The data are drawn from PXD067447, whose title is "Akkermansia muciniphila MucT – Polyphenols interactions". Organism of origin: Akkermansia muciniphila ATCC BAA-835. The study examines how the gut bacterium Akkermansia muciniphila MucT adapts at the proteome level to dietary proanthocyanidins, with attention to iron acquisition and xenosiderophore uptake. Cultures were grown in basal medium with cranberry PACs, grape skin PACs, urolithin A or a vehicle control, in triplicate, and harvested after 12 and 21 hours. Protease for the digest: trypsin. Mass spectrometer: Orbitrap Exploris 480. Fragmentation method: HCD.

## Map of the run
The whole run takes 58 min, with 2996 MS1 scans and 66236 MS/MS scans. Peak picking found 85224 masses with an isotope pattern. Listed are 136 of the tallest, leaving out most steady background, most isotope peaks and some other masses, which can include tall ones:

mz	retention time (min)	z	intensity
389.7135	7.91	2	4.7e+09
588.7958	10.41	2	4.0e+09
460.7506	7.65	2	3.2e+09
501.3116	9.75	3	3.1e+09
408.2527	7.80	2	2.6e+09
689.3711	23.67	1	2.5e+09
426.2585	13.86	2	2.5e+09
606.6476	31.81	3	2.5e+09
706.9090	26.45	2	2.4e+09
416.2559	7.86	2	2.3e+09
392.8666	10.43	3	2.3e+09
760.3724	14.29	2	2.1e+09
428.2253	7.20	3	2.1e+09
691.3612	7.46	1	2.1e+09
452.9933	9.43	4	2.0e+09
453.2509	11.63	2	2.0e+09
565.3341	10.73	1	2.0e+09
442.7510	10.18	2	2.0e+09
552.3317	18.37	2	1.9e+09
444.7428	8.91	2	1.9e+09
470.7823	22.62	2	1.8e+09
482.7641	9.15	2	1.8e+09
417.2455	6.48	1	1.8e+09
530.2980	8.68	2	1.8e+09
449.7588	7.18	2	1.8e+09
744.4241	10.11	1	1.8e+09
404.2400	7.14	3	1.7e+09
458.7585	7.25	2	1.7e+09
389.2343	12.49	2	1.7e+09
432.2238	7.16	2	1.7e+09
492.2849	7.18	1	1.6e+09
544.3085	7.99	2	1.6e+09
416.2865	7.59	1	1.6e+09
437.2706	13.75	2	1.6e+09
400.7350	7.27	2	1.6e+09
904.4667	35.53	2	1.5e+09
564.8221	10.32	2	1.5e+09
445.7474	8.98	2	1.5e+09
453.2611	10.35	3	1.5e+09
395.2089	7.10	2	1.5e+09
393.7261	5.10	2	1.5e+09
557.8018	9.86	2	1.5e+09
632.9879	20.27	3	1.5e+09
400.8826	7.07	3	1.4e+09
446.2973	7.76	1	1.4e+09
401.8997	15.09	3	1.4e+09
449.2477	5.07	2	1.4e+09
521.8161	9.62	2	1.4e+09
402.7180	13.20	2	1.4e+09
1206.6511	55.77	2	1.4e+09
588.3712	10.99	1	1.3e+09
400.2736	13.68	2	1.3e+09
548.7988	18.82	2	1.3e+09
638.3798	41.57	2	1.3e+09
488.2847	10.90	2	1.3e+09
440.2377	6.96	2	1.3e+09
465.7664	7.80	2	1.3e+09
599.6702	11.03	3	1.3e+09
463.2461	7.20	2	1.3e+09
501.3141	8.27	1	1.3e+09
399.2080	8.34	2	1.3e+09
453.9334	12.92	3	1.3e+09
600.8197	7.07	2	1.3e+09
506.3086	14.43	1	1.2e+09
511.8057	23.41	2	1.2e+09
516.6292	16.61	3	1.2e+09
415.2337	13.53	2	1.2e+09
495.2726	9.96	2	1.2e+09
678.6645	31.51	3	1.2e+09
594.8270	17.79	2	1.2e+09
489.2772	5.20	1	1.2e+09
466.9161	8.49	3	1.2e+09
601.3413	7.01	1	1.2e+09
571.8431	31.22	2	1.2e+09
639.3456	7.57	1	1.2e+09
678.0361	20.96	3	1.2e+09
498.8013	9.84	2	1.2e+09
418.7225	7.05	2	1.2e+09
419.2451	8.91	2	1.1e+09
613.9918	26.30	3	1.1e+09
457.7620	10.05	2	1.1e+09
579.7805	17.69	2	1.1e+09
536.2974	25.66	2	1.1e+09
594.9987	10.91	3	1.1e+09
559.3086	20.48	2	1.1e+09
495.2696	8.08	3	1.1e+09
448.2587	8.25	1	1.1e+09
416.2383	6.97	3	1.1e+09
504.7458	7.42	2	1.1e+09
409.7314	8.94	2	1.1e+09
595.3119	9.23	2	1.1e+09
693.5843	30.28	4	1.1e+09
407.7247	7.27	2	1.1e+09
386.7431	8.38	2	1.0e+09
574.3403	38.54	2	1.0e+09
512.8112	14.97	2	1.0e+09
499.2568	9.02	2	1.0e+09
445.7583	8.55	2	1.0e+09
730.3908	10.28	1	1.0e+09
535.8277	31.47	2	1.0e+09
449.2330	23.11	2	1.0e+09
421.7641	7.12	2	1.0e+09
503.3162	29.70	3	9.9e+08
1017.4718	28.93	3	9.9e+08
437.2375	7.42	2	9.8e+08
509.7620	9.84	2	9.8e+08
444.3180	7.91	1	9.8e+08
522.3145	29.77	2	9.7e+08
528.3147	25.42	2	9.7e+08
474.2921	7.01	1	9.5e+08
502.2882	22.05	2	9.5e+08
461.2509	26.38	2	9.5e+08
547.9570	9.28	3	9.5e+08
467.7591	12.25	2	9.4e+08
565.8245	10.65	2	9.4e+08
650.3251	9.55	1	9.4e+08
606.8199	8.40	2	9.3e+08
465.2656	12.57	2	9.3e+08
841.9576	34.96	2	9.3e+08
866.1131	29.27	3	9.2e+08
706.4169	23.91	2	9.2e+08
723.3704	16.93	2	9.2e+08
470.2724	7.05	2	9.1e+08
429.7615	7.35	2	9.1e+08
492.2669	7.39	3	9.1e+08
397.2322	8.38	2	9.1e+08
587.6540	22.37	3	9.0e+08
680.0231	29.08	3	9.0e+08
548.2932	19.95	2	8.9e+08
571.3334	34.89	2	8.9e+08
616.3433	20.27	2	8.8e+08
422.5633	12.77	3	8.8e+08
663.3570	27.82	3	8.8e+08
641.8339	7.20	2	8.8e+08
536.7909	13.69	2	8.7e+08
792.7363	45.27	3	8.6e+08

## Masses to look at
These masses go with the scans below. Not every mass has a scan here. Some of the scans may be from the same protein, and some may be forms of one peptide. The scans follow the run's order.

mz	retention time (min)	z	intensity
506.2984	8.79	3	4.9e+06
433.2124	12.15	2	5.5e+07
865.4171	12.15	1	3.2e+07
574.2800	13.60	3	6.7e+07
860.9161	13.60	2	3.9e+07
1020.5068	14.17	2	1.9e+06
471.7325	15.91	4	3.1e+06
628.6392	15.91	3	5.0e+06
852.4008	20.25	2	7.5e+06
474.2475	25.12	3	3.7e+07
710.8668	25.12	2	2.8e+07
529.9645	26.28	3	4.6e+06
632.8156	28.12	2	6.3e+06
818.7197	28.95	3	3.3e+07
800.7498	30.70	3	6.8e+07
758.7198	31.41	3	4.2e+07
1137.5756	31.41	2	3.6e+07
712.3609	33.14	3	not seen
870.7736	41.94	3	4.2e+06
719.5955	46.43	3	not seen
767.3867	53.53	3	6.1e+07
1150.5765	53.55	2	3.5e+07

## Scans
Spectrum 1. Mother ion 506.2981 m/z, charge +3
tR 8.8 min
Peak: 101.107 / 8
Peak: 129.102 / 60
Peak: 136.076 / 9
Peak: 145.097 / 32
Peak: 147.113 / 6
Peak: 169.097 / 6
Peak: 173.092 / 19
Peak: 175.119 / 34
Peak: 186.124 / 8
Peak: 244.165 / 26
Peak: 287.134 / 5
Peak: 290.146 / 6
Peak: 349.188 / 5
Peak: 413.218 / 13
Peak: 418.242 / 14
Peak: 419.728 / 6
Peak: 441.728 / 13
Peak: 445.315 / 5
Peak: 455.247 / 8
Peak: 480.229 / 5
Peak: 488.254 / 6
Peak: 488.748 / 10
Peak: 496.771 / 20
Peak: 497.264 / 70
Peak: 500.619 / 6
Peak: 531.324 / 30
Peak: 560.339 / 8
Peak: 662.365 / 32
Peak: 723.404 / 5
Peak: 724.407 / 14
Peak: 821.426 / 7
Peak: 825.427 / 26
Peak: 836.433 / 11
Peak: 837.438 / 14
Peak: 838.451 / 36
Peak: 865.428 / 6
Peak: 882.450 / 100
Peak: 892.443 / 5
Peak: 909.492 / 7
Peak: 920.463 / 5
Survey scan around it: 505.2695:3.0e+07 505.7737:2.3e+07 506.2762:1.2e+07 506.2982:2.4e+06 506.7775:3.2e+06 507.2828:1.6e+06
Candidate: no peptide assigned
Several fragments fit a peptide of similar m/z: KGYMLKDR (2+), giving y1 175.119, b2 186.124, y2 290.146, b3 349.188, y3 418.242, b4 480.229, y4 531.324, y5 662.365, y6 825.427, b7 836.433, y7 882.450

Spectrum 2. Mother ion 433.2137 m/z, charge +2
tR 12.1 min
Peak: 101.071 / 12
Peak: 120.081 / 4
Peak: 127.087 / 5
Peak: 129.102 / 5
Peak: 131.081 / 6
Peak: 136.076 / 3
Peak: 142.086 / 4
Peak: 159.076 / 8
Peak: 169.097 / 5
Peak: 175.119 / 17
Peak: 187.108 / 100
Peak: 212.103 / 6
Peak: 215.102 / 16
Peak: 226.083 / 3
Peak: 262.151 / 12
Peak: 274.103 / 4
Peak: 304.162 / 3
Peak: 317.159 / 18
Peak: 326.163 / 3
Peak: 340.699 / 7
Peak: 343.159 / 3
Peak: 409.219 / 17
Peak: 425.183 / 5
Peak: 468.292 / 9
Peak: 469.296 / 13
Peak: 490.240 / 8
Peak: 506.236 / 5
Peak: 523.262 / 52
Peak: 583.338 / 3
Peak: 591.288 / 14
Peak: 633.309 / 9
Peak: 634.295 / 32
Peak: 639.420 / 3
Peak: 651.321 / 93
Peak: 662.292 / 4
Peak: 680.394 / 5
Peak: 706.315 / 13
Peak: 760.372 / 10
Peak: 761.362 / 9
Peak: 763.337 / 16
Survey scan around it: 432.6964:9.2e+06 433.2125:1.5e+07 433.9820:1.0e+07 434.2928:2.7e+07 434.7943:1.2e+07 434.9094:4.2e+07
Candidate: DVQNFSR (prob. 99%)
From: O-acetylhomoserine/O-acetylserine sulfhydrylase (Amuc_2013, B2UP52)
Peak labels:
* 101.071 = imm. Q
* 120.081 = imm. F
* 175.119 = y1
* 187.108 = a2
* 215.102 = b2
* 262.151 = y2
* 317.159 = y5-H2O^2
* 326.163 = y5^2
* 343.159 = b3
* 409.219 = y3
* 506.236 = y4-NH3
* 523.262 = y4
* 633.309 = y5-H2O
* 634.295 = y5-NH3
* 651.321 = y5
Another precursor seems to contribute: TGDTWER (2+), giving b2 159.076, b3 274.103, y2 304.162, y3 490.240, y4 591.288, y5 706.315, y6 763.337

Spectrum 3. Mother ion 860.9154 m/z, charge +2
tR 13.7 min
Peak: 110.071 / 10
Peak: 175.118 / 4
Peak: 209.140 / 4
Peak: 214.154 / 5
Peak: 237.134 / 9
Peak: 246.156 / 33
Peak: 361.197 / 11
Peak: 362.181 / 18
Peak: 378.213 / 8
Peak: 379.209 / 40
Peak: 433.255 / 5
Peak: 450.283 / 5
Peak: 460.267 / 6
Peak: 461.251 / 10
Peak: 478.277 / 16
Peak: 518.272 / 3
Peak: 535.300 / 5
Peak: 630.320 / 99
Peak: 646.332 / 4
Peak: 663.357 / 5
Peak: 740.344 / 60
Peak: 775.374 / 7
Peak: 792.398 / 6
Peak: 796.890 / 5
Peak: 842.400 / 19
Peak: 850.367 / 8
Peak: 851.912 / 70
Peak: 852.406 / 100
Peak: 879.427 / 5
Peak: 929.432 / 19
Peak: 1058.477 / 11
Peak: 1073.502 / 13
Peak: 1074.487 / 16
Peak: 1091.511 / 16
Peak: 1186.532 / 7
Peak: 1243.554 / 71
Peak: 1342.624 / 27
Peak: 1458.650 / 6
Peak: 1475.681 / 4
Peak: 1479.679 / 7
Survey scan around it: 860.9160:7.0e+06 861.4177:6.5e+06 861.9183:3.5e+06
Candidate: QIHVGQESPDPATDAR (prob. 99%)
From: O-acetylhomoserine/O-acetylserine sulfhydrylase (Amuc_2013, B2UP52)
Peak labels:
* 110.071 = imm. H
* 175.118 = y1
* 209.140 = HV-CO internal
* 214.154 = a2
* 237.134 = HV internal
* 246.156 = y2
* 361.197 = b3-H2O
* 362.181 = b3-NH3
* 379.209 = b3
* 450.283 = a4
* 460.267 = b4-H2O
* 461.251 = b4-NH3
* 478.277 = b4
* 518.272 = b5-NH3
* 535.300 = b5
* 630.320 = y6
* 646.332 = b6-NH3
* 663.357 = b6
* 740.344 = y14^2
* 775.374 = b7-NH3
* 792.398 = b7
* 796.890 = y15^2
* 842.400 = y8
* 851.912 = precursor-H2O^2
* 852.406 = precursor-NH3^2
* 879.427 = b8
* 929.432 = y9
* 1058.477 = y10
* 1073.502 = b10-H2O
* 1074.487 = b10-NH3
* 1091.511 = b10
* 1186.532 = y11
* 1243.554 = y12
* 1342.624 = y13
* 1458.650 = b14-NH3
* 1475.681 = b14
* 1479.679 = y14

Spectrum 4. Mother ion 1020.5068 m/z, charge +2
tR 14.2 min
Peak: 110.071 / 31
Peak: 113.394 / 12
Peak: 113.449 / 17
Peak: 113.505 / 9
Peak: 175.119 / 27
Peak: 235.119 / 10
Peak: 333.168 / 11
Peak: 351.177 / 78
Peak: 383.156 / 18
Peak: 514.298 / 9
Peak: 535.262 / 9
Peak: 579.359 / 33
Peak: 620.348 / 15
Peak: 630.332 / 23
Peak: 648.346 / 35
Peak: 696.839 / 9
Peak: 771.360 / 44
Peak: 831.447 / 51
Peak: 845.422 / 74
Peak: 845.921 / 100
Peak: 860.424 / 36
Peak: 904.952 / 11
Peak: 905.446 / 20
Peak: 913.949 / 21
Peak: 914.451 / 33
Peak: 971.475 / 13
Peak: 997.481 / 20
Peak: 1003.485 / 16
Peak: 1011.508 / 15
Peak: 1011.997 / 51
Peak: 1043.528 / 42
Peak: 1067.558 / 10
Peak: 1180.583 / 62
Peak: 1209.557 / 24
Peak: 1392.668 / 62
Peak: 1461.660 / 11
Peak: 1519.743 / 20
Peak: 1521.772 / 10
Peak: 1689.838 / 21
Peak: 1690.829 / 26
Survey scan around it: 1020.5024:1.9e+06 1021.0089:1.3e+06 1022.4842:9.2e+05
Candidate: VNHPSLPDHPDHDLYKR (prob. 99%)
From: O-acetylhomoserine/O-acetylserine sulfhydrylase (Amuc_2013, B2UP52)
Peak labels:
* 110.071 = imm. H
* 175.119 = y1
* 235.119 = HP internal
* 333.168 = b3-H2O
* 351.177 = b3
* 535.262 = b5
* 579.359 = y4
* 620.348 = a6
* 630.332 = b6-H2O
* 648.346 = b6
* 696.839 = y11^2
* 831.447 = y6
* 845.422 = y14^2
* 845.921 = y14^2 iso1
* 860.424 = b8
* 904.952 = y15-H2O^2
* 905.446 = y15-NH3^2
* 913.949 = y15^2
* 914.451 = y15^2 iso1
* 997.481 = b9
* 1011.508 = precursor-H2O^2
* 1011.997 = precursor-NH3^2
* 1043.528 = y8
* 1180.583 = y9
* 1209.557 = b11
* 1392.668 = y11
* 1461.660 = b13
* 1689.838 = y14
* 1690.829 = y14 iso1

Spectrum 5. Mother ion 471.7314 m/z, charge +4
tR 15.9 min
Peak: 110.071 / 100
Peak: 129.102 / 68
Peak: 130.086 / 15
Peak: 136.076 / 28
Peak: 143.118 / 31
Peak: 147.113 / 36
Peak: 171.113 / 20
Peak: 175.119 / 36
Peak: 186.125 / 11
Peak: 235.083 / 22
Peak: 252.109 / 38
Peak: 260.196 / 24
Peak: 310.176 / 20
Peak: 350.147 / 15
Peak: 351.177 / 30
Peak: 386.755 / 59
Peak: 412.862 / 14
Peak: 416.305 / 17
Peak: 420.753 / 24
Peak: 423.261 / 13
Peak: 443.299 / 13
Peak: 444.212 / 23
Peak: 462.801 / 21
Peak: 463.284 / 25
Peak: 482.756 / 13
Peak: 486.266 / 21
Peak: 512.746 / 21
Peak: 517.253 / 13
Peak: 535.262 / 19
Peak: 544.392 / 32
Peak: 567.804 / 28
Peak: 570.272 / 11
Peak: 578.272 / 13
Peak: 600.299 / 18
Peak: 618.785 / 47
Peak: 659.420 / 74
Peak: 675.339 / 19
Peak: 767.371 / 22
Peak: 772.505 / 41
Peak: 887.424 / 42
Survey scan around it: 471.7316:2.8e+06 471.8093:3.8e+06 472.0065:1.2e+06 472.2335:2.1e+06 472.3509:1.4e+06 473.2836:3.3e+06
Relative to scan 4, the neutral mass is about 156.10 Da lighter. Shared peaks include scan 4's b3 and b5. Moved by the same mass, divided by the ion's charge: scan 4's y4 to 423.261 (y3 here), y6 to 675.339 (y5 here), y8 to 887.424 (y7 here), y11^2 to 618.785 (y10^2 here), y14^2 to 767.371 (y13^2 here).
Candidate: VNHPSLPDHPDHDLYK (prob. 99%)
From: O-acetylhomoserine/O-acetylserine sulfhydrylase (Amuc_2013, B2UP52)
Peak labels:
* 110.071 = imm. H
* 129.102 = y1-H2O
* 130.086 = y1-NH3
* 136.076 = imm. Y
* 147.113 = y1
* 186.125 = a2
* 252.109 = NH internal
* 310.176 = y2
* 350.147 = PDH internal
* 351.177 = b3
* 412.862 = y10^3
* 423.261 = y3
* 444.212 = y7^2
* 512.746 = y8^2
* 517.253 = b5-H2O
* 535.262 = b5
* 618.785 = y10^2
* 675.339 = y5
* 767.371 = y13^2
* 887.424 = y7

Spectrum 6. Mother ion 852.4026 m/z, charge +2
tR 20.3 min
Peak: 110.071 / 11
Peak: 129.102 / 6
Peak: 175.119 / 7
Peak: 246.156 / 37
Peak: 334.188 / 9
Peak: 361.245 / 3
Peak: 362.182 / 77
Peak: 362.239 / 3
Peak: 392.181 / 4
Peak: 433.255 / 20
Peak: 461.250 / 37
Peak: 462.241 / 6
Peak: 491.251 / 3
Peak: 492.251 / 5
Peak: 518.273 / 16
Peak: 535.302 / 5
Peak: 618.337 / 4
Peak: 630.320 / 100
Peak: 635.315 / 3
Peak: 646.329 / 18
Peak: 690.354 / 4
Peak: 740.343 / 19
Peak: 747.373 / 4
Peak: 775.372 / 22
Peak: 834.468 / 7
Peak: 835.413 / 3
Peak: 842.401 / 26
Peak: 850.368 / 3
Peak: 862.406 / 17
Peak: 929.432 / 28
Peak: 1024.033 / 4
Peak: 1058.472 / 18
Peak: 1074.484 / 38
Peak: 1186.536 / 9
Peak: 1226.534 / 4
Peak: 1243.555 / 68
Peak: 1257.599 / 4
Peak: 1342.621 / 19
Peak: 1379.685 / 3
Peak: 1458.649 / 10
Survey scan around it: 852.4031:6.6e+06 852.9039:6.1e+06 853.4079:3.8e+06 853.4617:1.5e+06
Relative to scan 3, this peptide measures about 17.03 Da lighter. Recurring here: scan 3's y6, y8, y9, y10, y11, y12, y13 and y14^2. Moved by the same mass: that scan's b3 to 362.182, b4 to 461.250, b5 to 518.273, b6 to 646.329, b7 to 775.372.
Candidate: [Gln->pyro-Glu]-QIHVGQESPDPATDAR (prob. 99%)
From: O-acetylhomoserine/O-acetylserine sulfhydrylase (Amuc_2013, B2UP52)
Peak labels:
* 110.071 = imm. H
* 175.119 = y1
* 246.156 = y2
* 334.188 = a3
* 362.182 = b3
* 433.255 = a4
* 461.250 = b4
* 518.273 = b5
* 618.337 = a6
* 630.320 = y6
* 646.329 = b6
* 740.343 = y14^2
* 747.373 = a7
* 775.372 = b7
* 842.401 = y8
* 862.406 = b8
* 929.432 = y9
* 1058.472 = y10
* 1074.484 = b10
* 1186.536 = y11
* 1226.534 = y12-NH3
* 1243.555 = y12
* 1342.621 = y13
* 1458.649 = b14

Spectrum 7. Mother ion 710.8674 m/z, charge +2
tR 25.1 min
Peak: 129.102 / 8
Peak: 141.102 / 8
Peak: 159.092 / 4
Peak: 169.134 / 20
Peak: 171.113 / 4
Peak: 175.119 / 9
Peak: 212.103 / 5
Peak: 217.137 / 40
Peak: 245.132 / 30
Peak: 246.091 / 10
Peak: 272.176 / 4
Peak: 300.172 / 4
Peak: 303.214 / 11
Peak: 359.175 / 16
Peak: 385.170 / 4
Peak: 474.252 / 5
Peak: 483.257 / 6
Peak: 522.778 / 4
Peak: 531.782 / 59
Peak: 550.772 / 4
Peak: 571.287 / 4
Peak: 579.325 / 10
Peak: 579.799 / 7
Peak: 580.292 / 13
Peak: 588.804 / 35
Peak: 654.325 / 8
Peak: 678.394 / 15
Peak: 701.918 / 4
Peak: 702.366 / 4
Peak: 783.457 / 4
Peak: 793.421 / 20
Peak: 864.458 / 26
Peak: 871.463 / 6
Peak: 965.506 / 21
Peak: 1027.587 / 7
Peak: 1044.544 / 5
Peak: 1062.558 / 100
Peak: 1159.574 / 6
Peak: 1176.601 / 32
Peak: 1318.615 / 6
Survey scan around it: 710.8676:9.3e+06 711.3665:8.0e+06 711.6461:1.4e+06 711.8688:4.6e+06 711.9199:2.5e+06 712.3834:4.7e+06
Candidate: LMNPTADVFEKR (prob. 99%)
From: O-acetylhomoserine/O-acetylserine sulfhydrylase (Amuc_2013, B2UP52)
Peak labels:
* 175.119 = y1
* 212.103 = NP internal
* 217.137 = a2
* 245.132 = b2
* 246.091 = MN internal
* 303.214 = y2
* 359.175 = b3
* 385.170 = PTAD internal
* 474.252 = y8-H2O^2
* 483.257 = y8^2
* 522.778 = y9-H2O^2
* 531.782 = y9^2
* 579.325 = y4
* 579.799 = y10-H2O^2
* 580.292 = y10-NH3^2
* 588.804 = y10^2
* 654.325 = y11^2
* 678.394 = y5
* 793.421 = y6
* 864.458 = y7
* 965.506 = y8
* 1044.544 = y9-H2O
* 1062.558 = y9
* 1159.574 = y10-NH3
* 1176.601 = y10

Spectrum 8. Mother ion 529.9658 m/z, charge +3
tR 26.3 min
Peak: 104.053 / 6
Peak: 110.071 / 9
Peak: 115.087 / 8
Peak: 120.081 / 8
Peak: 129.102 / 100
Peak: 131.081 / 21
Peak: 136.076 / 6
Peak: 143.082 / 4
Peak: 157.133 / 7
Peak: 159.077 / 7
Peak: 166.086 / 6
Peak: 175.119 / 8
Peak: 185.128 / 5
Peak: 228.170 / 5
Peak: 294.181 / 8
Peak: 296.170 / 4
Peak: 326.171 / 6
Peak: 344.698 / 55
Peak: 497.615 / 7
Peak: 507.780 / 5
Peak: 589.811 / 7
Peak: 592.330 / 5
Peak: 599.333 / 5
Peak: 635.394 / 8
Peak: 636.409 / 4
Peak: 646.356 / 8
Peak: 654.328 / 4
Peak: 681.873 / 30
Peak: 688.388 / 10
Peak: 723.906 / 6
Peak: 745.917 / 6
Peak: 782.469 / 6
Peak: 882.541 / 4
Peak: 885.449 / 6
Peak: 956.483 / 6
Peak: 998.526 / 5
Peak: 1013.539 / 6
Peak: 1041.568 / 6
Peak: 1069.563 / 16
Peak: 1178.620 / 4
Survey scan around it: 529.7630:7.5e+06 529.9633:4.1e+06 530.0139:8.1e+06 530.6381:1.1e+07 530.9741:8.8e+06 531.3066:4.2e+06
Candidate: AAGIEQHVFPHILR (prob. 45%) or AAGLEQHVFPHILR (prob. 45%)
The I/L forms fit the peaks equally well.
From: Tyrosine recombinase XerC (xerD_2, A0A6N2SIK6)
Peak labels, assuming the first:
* 110.071 = imm. H
* 115.087 = a2
* 120.081 = imm. F
* 143.082 = b2
* 175.119 = y1
* 635.394 = y5
* 782.469 = y6

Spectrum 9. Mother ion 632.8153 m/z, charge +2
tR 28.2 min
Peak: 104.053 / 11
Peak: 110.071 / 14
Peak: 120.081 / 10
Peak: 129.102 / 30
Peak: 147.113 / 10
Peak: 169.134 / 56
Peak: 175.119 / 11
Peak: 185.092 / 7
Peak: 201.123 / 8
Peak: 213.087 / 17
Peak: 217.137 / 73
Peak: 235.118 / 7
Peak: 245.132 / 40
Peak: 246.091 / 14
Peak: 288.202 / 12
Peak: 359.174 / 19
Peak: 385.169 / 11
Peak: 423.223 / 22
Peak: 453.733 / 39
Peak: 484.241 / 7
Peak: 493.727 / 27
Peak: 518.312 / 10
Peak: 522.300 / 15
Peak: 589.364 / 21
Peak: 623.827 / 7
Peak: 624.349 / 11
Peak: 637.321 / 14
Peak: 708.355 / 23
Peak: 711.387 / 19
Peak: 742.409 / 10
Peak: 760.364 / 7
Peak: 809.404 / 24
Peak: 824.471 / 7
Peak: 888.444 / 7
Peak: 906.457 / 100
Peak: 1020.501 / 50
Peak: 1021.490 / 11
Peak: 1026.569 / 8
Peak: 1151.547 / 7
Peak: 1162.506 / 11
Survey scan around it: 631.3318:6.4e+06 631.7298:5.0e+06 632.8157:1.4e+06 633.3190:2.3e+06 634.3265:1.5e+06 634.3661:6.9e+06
Relative to scan 7, the neutral mass is about 156.10 Da lighter. Recurring here: that scan's b2 and b3. Moved by the same mass: scan 7's y2 to 147.113 (y1 here), y4 to 423.223 (y3 here), y5 to 522.300 (y4 here), y6 to 637.321 (y5 here), y7 to 708.355 (y6 here).
Candidate: LMNPTADVFEK (prob. 99%)
From: O-acetylhomoserine/O-acetylserine sulfhydrylase (Amuc_2013, B2UP52)
Peak labels:
* 104.053 = imm. M
* 120.081 = imm. F
* 129.102 = y1-H2O
* 147.113 = y1
* 217.137 = a2
* 245.132 = b2
* 246.091 = MN internal
* 359.174 = b3
* 385.169 = PTAD internal
* 423.223 = y3
* 453.733 = y8^2
* 484.241 = PTADV internal
* 522.300 = y4
* 637.321 = y5
* 708.355 = y6
* 809.404 = y7
* 888.444 = y8-H2O
* 906.457 = y8
* 1020.501 = y9
* 1151.547 = y10

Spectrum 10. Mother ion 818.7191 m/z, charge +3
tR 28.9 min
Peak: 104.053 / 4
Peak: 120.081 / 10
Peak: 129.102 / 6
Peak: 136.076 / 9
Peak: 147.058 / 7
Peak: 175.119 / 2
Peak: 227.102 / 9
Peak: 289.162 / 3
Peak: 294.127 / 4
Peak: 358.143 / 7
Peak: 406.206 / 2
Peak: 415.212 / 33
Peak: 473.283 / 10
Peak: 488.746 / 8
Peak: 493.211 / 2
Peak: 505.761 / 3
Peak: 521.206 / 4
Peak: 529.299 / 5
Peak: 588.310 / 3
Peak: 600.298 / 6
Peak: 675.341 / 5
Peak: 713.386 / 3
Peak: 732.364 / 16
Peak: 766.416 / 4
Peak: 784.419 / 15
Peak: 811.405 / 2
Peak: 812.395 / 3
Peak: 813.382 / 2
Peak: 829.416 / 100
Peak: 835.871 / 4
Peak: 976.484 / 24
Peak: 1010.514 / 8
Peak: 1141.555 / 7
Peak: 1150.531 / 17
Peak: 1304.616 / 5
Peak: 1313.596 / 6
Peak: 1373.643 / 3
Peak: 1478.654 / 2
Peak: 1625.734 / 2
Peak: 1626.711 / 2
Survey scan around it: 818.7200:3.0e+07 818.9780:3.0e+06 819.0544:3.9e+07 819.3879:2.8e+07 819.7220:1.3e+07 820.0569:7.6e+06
Candidate: no peptide assigned

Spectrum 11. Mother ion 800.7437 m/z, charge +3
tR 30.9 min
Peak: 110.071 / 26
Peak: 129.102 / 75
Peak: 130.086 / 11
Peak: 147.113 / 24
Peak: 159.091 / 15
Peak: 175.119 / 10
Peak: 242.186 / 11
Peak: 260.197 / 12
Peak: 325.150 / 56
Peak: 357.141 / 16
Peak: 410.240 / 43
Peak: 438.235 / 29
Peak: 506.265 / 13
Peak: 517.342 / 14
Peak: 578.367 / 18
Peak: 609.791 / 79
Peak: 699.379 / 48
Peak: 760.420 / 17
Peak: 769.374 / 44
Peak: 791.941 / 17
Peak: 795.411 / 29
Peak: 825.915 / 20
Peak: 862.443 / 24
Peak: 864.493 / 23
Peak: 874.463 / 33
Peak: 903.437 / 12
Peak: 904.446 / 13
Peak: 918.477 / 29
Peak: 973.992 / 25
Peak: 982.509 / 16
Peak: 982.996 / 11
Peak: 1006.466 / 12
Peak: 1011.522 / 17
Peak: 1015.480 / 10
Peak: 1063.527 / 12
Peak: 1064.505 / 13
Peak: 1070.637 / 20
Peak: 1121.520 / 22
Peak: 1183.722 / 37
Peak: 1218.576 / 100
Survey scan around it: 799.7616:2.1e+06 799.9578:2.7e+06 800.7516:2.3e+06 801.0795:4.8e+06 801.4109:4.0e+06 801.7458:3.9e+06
Candidate: no peptide assigned

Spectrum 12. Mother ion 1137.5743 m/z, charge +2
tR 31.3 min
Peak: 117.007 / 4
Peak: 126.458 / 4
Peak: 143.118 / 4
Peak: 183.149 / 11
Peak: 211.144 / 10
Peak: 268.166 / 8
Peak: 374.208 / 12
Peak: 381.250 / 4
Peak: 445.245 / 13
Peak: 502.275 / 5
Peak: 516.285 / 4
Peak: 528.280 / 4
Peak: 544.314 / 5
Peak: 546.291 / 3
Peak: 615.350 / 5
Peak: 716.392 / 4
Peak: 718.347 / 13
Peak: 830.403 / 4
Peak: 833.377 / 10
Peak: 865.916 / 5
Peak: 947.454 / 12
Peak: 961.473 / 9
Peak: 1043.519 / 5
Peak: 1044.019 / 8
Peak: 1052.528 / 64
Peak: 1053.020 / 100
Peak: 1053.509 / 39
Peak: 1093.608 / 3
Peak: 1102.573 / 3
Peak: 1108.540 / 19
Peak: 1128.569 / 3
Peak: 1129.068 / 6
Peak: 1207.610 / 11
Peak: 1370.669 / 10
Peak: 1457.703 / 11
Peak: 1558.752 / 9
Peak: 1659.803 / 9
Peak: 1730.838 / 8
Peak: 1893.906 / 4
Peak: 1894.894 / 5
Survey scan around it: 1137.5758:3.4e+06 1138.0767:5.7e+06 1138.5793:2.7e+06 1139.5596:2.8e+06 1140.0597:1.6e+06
Candidate: AVPIYATTSYVFKDSEQAAGR (prob. 99%)
From: O-acetylhomoserine/O-acetylserine sulfhydrylase (Amuc_2013, B2UP52)
Peak labels:
* 143.118 = a2
* 183.149 = PI-CO internal
* 211.144 = PI internal
* 268.166 = b3
* 374.208 = PIY internal
* 381.250 = b4
* 445.245 = PIYA internal
* 502.275 = y5
* 544.314 = b5
* 546.291 = PIYAT internal
* 615.350 = b6
* 716.392 = b7
* 718.347 = y7
* 830.403 = y15^2
* 833.377 = y8
* 865.916 = y16^2
* 947.454 = y17^2
* 961.473 = y9
* 1043.519 = y19-H2O^2
* 1044.019 = y19-NH3^2
* 1052.528 = y19^2
* 1108.540 = y10
* 1128.569 = precursor-H2O^2
* 1129.068 = precursor-NH3^2
* 1207.610 = y11
* 1370.669 = y12
* 1457.703 = y13
* 1558.752 = y14
* 1659.803 = y15
* 1730.838 = y16
* 1893.906 = y17
* 1894.894 = y17 iso1

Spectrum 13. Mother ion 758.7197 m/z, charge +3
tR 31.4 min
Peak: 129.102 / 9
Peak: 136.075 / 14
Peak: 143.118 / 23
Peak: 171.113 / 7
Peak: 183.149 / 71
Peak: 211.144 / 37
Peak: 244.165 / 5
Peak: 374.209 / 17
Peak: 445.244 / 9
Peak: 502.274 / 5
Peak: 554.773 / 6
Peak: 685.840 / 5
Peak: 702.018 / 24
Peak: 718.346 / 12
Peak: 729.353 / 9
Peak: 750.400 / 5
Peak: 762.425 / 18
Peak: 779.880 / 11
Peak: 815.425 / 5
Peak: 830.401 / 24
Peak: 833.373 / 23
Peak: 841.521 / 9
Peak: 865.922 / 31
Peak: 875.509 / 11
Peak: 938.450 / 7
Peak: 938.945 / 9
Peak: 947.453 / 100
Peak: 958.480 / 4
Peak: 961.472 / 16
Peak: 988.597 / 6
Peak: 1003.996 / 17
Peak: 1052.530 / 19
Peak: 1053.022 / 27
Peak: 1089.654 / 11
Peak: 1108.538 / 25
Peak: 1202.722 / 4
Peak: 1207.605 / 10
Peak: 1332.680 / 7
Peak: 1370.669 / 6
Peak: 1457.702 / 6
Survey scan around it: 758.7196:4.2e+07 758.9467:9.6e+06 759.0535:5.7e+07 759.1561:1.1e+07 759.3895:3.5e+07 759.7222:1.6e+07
Same neutral mass as scan 12, in a different charge state and at about the same time. Shared peaks include scan 12's y10, y11, y12, y13, y15^2, y16^2, y17^2 and y19^2.
Candidate: AVPIYATTSYVFKDSEQAAGR (prob. 99%)
From: O-acetylhomoserine/O-acetylserine sulfhydrylase (Amuc_2013, B2UP52)
Peak labels:
* 136.075 = imm. Y
* 143.118 = a2
* 171.113 = b2
* 183.149 = PI-CO internal
* 211.144 = PI internal
* 374.209 = PIY internal
* 445.244 = PIYA internal
* 502.274 = y5
* 554.773 = y10^2
* 685.840 = y12^2
* 702.018 = y19^3
* 718.346 = y7
* 729.353 = y13^2
* 779.880 = y14^2
* 830.401 = y15^2
* 833.373 = y8
* 865.922 = y16^2
* 938.450 = y17-H2O^2
* 938.945 = y17-NH3^2
* 947.453 = y17^2
* 961.472 = y9
* 1003.996 = y18^2
* 1052.530 = y19^2
* 1108.538 = y10
* 1207.605 = y11
* 1370.669 = y12
* 1457.702 = y13

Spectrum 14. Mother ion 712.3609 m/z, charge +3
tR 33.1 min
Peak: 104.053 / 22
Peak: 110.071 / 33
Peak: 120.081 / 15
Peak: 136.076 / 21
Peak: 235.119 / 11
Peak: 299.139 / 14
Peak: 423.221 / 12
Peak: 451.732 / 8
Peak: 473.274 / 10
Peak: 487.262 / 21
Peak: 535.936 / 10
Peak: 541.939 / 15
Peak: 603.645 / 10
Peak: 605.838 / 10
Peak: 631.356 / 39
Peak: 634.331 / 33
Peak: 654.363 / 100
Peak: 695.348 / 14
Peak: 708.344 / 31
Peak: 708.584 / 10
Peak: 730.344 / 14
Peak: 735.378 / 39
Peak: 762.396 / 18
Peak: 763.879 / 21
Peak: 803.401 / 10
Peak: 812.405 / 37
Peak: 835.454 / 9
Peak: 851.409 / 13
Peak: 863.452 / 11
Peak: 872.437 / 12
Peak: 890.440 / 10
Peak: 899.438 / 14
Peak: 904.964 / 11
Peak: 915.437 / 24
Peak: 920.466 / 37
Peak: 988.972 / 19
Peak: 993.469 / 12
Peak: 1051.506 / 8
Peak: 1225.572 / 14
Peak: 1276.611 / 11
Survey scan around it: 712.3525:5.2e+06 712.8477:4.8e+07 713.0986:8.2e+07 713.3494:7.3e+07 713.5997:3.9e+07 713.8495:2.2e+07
Candidate: YYPNGGGSIFTFEIKGGAEK (prob. 60%) or AAAVATEQEMAAKTQEMRAK (prob. 15%)
More than one peptide fits the precursor and some of the fragments.
From: O-acetylhomoserine/O-acetylserine sulfhydrylase (Amuc_2013, B2UP52), if the peptide is right
Peak labels, assuming the first:
* 120.081 = imm. F
* 136.076 = imm. Y
* 299.139 = a2
* 603.645 = y18^3
* 762.396 = y15-NH3^2
* 904.964 = y18^2
Another precursor seems to contribute: RVLFDMTGMSSPHLEQFHTFGAPSR (4+), giving y5 487.262, b5 631.356, y6 634.331, y7 735.378, y8 872.437, b8 920.466, b9 1051.506, b11 1225.572, y11 1276.611

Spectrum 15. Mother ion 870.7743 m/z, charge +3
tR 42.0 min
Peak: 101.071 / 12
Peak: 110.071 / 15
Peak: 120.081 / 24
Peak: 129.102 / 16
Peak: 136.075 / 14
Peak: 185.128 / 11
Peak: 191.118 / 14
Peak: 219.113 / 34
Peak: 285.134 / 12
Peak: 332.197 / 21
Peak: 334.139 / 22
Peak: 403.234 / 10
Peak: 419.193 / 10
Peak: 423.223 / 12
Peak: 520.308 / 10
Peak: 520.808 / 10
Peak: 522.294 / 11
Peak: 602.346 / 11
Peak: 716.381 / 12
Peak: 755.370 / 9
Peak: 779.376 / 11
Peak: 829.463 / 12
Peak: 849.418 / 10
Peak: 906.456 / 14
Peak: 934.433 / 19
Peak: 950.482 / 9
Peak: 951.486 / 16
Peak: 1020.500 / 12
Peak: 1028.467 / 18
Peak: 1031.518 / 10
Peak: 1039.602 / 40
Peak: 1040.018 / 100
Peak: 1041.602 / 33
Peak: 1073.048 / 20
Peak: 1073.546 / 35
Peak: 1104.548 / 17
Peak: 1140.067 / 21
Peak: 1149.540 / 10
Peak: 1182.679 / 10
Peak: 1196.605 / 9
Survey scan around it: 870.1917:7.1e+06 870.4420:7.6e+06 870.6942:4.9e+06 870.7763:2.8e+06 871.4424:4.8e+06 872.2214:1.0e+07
Relative to scan 9, this peptide measures about 1345.69 Da heavier. Shared peaks include scan 9's y3, y4, y8 and y9.
Candidate: FALAEPGNIYNRLMNPTADVFEK (prob. 90%)
From: O-acetylhomoserine/O-acetylserine sulfhydrylase (Amuc_2013, B2UP52)
Peak labels:
* 120.081 = imm. F
* 129.102 = y1-H2O
* 136.075 = imm. Y
* 185.128 = AL internal
* 191.118 = a2
* 219.113 = b2
* 332.197 = b3
* 403.234 = b4
* 423.223 = y3
* 522.294 = y4
* 849.418 = y14^2
* 906.456 = y8
* 1020.500 = y9
* 1040.018 = y18^2
* 1104.548 = y19^2
* 1140.067 = y20^2
* 1196.605 = y21^2

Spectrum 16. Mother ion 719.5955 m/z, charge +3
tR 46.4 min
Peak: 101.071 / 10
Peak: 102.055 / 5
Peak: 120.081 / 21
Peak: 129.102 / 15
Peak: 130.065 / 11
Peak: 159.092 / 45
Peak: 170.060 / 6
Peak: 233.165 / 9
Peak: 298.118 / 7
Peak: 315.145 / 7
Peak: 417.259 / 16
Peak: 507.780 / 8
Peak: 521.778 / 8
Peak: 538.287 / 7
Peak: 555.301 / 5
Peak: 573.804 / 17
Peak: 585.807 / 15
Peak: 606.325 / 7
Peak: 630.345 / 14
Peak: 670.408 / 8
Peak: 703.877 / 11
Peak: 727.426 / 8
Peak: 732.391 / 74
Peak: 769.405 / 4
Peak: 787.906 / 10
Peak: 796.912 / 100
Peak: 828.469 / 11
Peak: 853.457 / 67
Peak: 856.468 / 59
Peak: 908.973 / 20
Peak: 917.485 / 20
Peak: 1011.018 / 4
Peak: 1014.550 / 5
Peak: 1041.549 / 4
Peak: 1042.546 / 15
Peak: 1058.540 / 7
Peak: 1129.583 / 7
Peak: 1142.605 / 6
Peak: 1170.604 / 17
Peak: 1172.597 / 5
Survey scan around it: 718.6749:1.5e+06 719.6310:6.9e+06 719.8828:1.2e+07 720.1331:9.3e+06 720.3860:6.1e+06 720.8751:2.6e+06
Candidate: no peptide assigned
Several fragments fit a peptide of similar m/z: FIRPGVGEWQIEGFLANEFISRGPR (4+), giving b3 417.259, b6 670.408, b7 727.426, b8 856.468, b9 1042.546, b10 1170.604

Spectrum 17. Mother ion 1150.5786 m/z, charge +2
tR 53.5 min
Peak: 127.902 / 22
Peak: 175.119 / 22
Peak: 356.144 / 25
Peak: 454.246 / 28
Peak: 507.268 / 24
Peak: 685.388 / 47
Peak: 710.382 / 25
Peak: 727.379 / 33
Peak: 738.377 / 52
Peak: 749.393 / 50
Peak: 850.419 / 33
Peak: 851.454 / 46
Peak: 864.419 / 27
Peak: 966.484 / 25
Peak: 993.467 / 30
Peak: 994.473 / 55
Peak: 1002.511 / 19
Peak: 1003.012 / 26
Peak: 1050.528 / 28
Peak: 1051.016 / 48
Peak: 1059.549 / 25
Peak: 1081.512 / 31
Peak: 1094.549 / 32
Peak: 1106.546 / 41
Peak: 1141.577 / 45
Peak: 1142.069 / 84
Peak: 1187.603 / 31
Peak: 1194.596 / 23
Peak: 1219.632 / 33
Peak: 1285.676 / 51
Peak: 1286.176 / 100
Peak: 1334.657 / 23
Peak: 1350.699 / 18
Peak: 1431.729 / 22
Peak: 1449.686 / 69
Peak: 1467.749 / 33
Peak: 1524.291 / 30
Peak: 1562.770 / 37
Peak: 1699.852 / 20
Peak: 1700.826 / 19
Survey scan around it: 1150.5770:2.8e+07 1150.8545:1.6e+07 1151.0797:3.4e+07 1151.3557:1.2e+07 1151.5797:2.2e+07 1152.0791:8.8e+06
Candidate: LSIGTEHIDDILEDLEQGFR (prob. 99%)
From: O-acetylhomoserine/O-acetylserine sulfhydrylase (Amuc_2013, B2UP52)
Peak labels:
* 175.119 = y1
* 507.268 = y4
* 710.382 = a7
* 738.377 = b7
* 749.393 = y6
* 850.419 = y14^2
* 851.454 = b8
* 864.419 = y7
* 966.484 = b9
* 993.467 = y8
* 1081.512 = b10
* 1106.546 = y9
* 1141.577 = precursor-H2O^2
* 1142.069 = precursor-NH3^2
* 1194.596 = b11
* 1219.632 = y10
* 1334.657 = y11
* 1449.686 = y12
* 1562.770 = y13

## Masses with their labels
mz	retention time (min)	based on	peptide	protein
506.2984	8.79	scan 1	unknown	-
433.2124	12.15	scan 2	DVQNFSR	O-acetylhomoserine/O-acetylserine sulfhydrylase (B2UP52)
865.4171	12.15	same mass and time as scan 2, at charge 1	DVQNFSR	O-acetylhomoserine/O-acetylserine sulfhydrylase (B2UP52)
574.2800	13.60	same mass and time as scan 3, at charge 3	QIHVGQESPDPATDAR	O-acetylhomoserine/O-acetylserine sulfhydrylase (B2UP52)
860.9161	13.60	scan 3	QIHVGQESPDPATDAR	O-acetylhomoserine/O-acetylserine sulfhydrylase (B2UP52)
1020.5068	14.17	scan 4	VNHPSLPDHPDHDLYKR	O-acetylhomoserine/O-acetylserine sulfhydrylase (B2UP52)
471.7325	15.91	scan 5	VNHPSLPDHPDHDLYK	O-acetylhomoserine/O-acetylserine sulfhydrylase (B2UP52)
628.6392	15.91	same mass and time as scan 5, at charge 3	VNHPSLPDHPDHDLYK	O-acetylhomoserine/O-acetylserine sulfhydrylase (B2UP52)
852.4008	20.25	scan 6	[Gln->pyro-Glu]-QIHVGQESPDPATDAR	O-acetylhomoserine/O-acetylserine sulfhydrylase (B2UP52)
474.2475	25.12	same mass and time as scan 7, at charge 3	LMNPTADVFEKR	O-acetylhomoserine/O-acetylserine sulfhydrylase (B2UP52)
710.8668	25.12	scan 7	LMNPTADVFEKR	O-acetylhomoserine/O-acetylserine sulfhydrylase (B2UP52)
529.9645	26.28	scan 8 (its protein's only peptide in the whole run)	AAGIEQHVFPHILR (I or L uncertain)	Tyrosine recombinase XerC (A0A6N2SIK6) (rests on one peptide)
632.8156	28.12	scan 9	LMNPTADVFEK	O-acetylhomoserine/O-acetylserine sulfhydrylase (B2UP52)
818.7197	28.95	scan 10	unknown	-
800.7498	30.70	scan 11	unknown	-
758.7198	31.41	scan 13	AVPIYATTSYVFKDSEQAAGR	O-acetylhomoserine/O-acetylserine sulfhydrylase (B2UP52)
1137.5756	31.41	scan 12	AVPIYATTSYVFKDSEQAAGR	O-acetylhomoserine/O-acetylserine sulfhydrylase (B2UP52)
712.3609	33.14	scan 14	YYPNGGGSIFTFEIKGGAEK (uncertain)	O-acetylhomoserine/O-acetylserine sulfhydrylase (B2UP52), if the peptide is right
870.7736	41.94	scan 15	FALAEPGNIYNRLMNPTADVFEK	O-acetylhomoserine/O-acetylserine sulfhydrylase (B2UP52)
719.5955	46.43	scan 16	unknown	-
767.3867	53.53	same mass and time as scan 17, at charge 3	LSIGTEHIDDILEDLEQGFR	O-acetylhomoserine/O-acetylserine sulfhydrylase (B2UP52)
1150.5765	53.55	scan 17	LSIGTEHIDDILEDLEQGFR	O-acetylhomoserine/O-acetylserine sulfhydrylase (B2UP52)

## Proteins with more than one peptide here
- Scans 2, 3, 4, 5, 6, 7, 9, 12, 13, 15 and 17: 9 peptides of O-acetylhomoserine/O-acetylserine sulfhydrylase (Amuc_2013, B2UP52). These scans cover residues 11-71, 137-143, 318-334 and 406-425 of its 428 residues. Scan 14 may belong here too.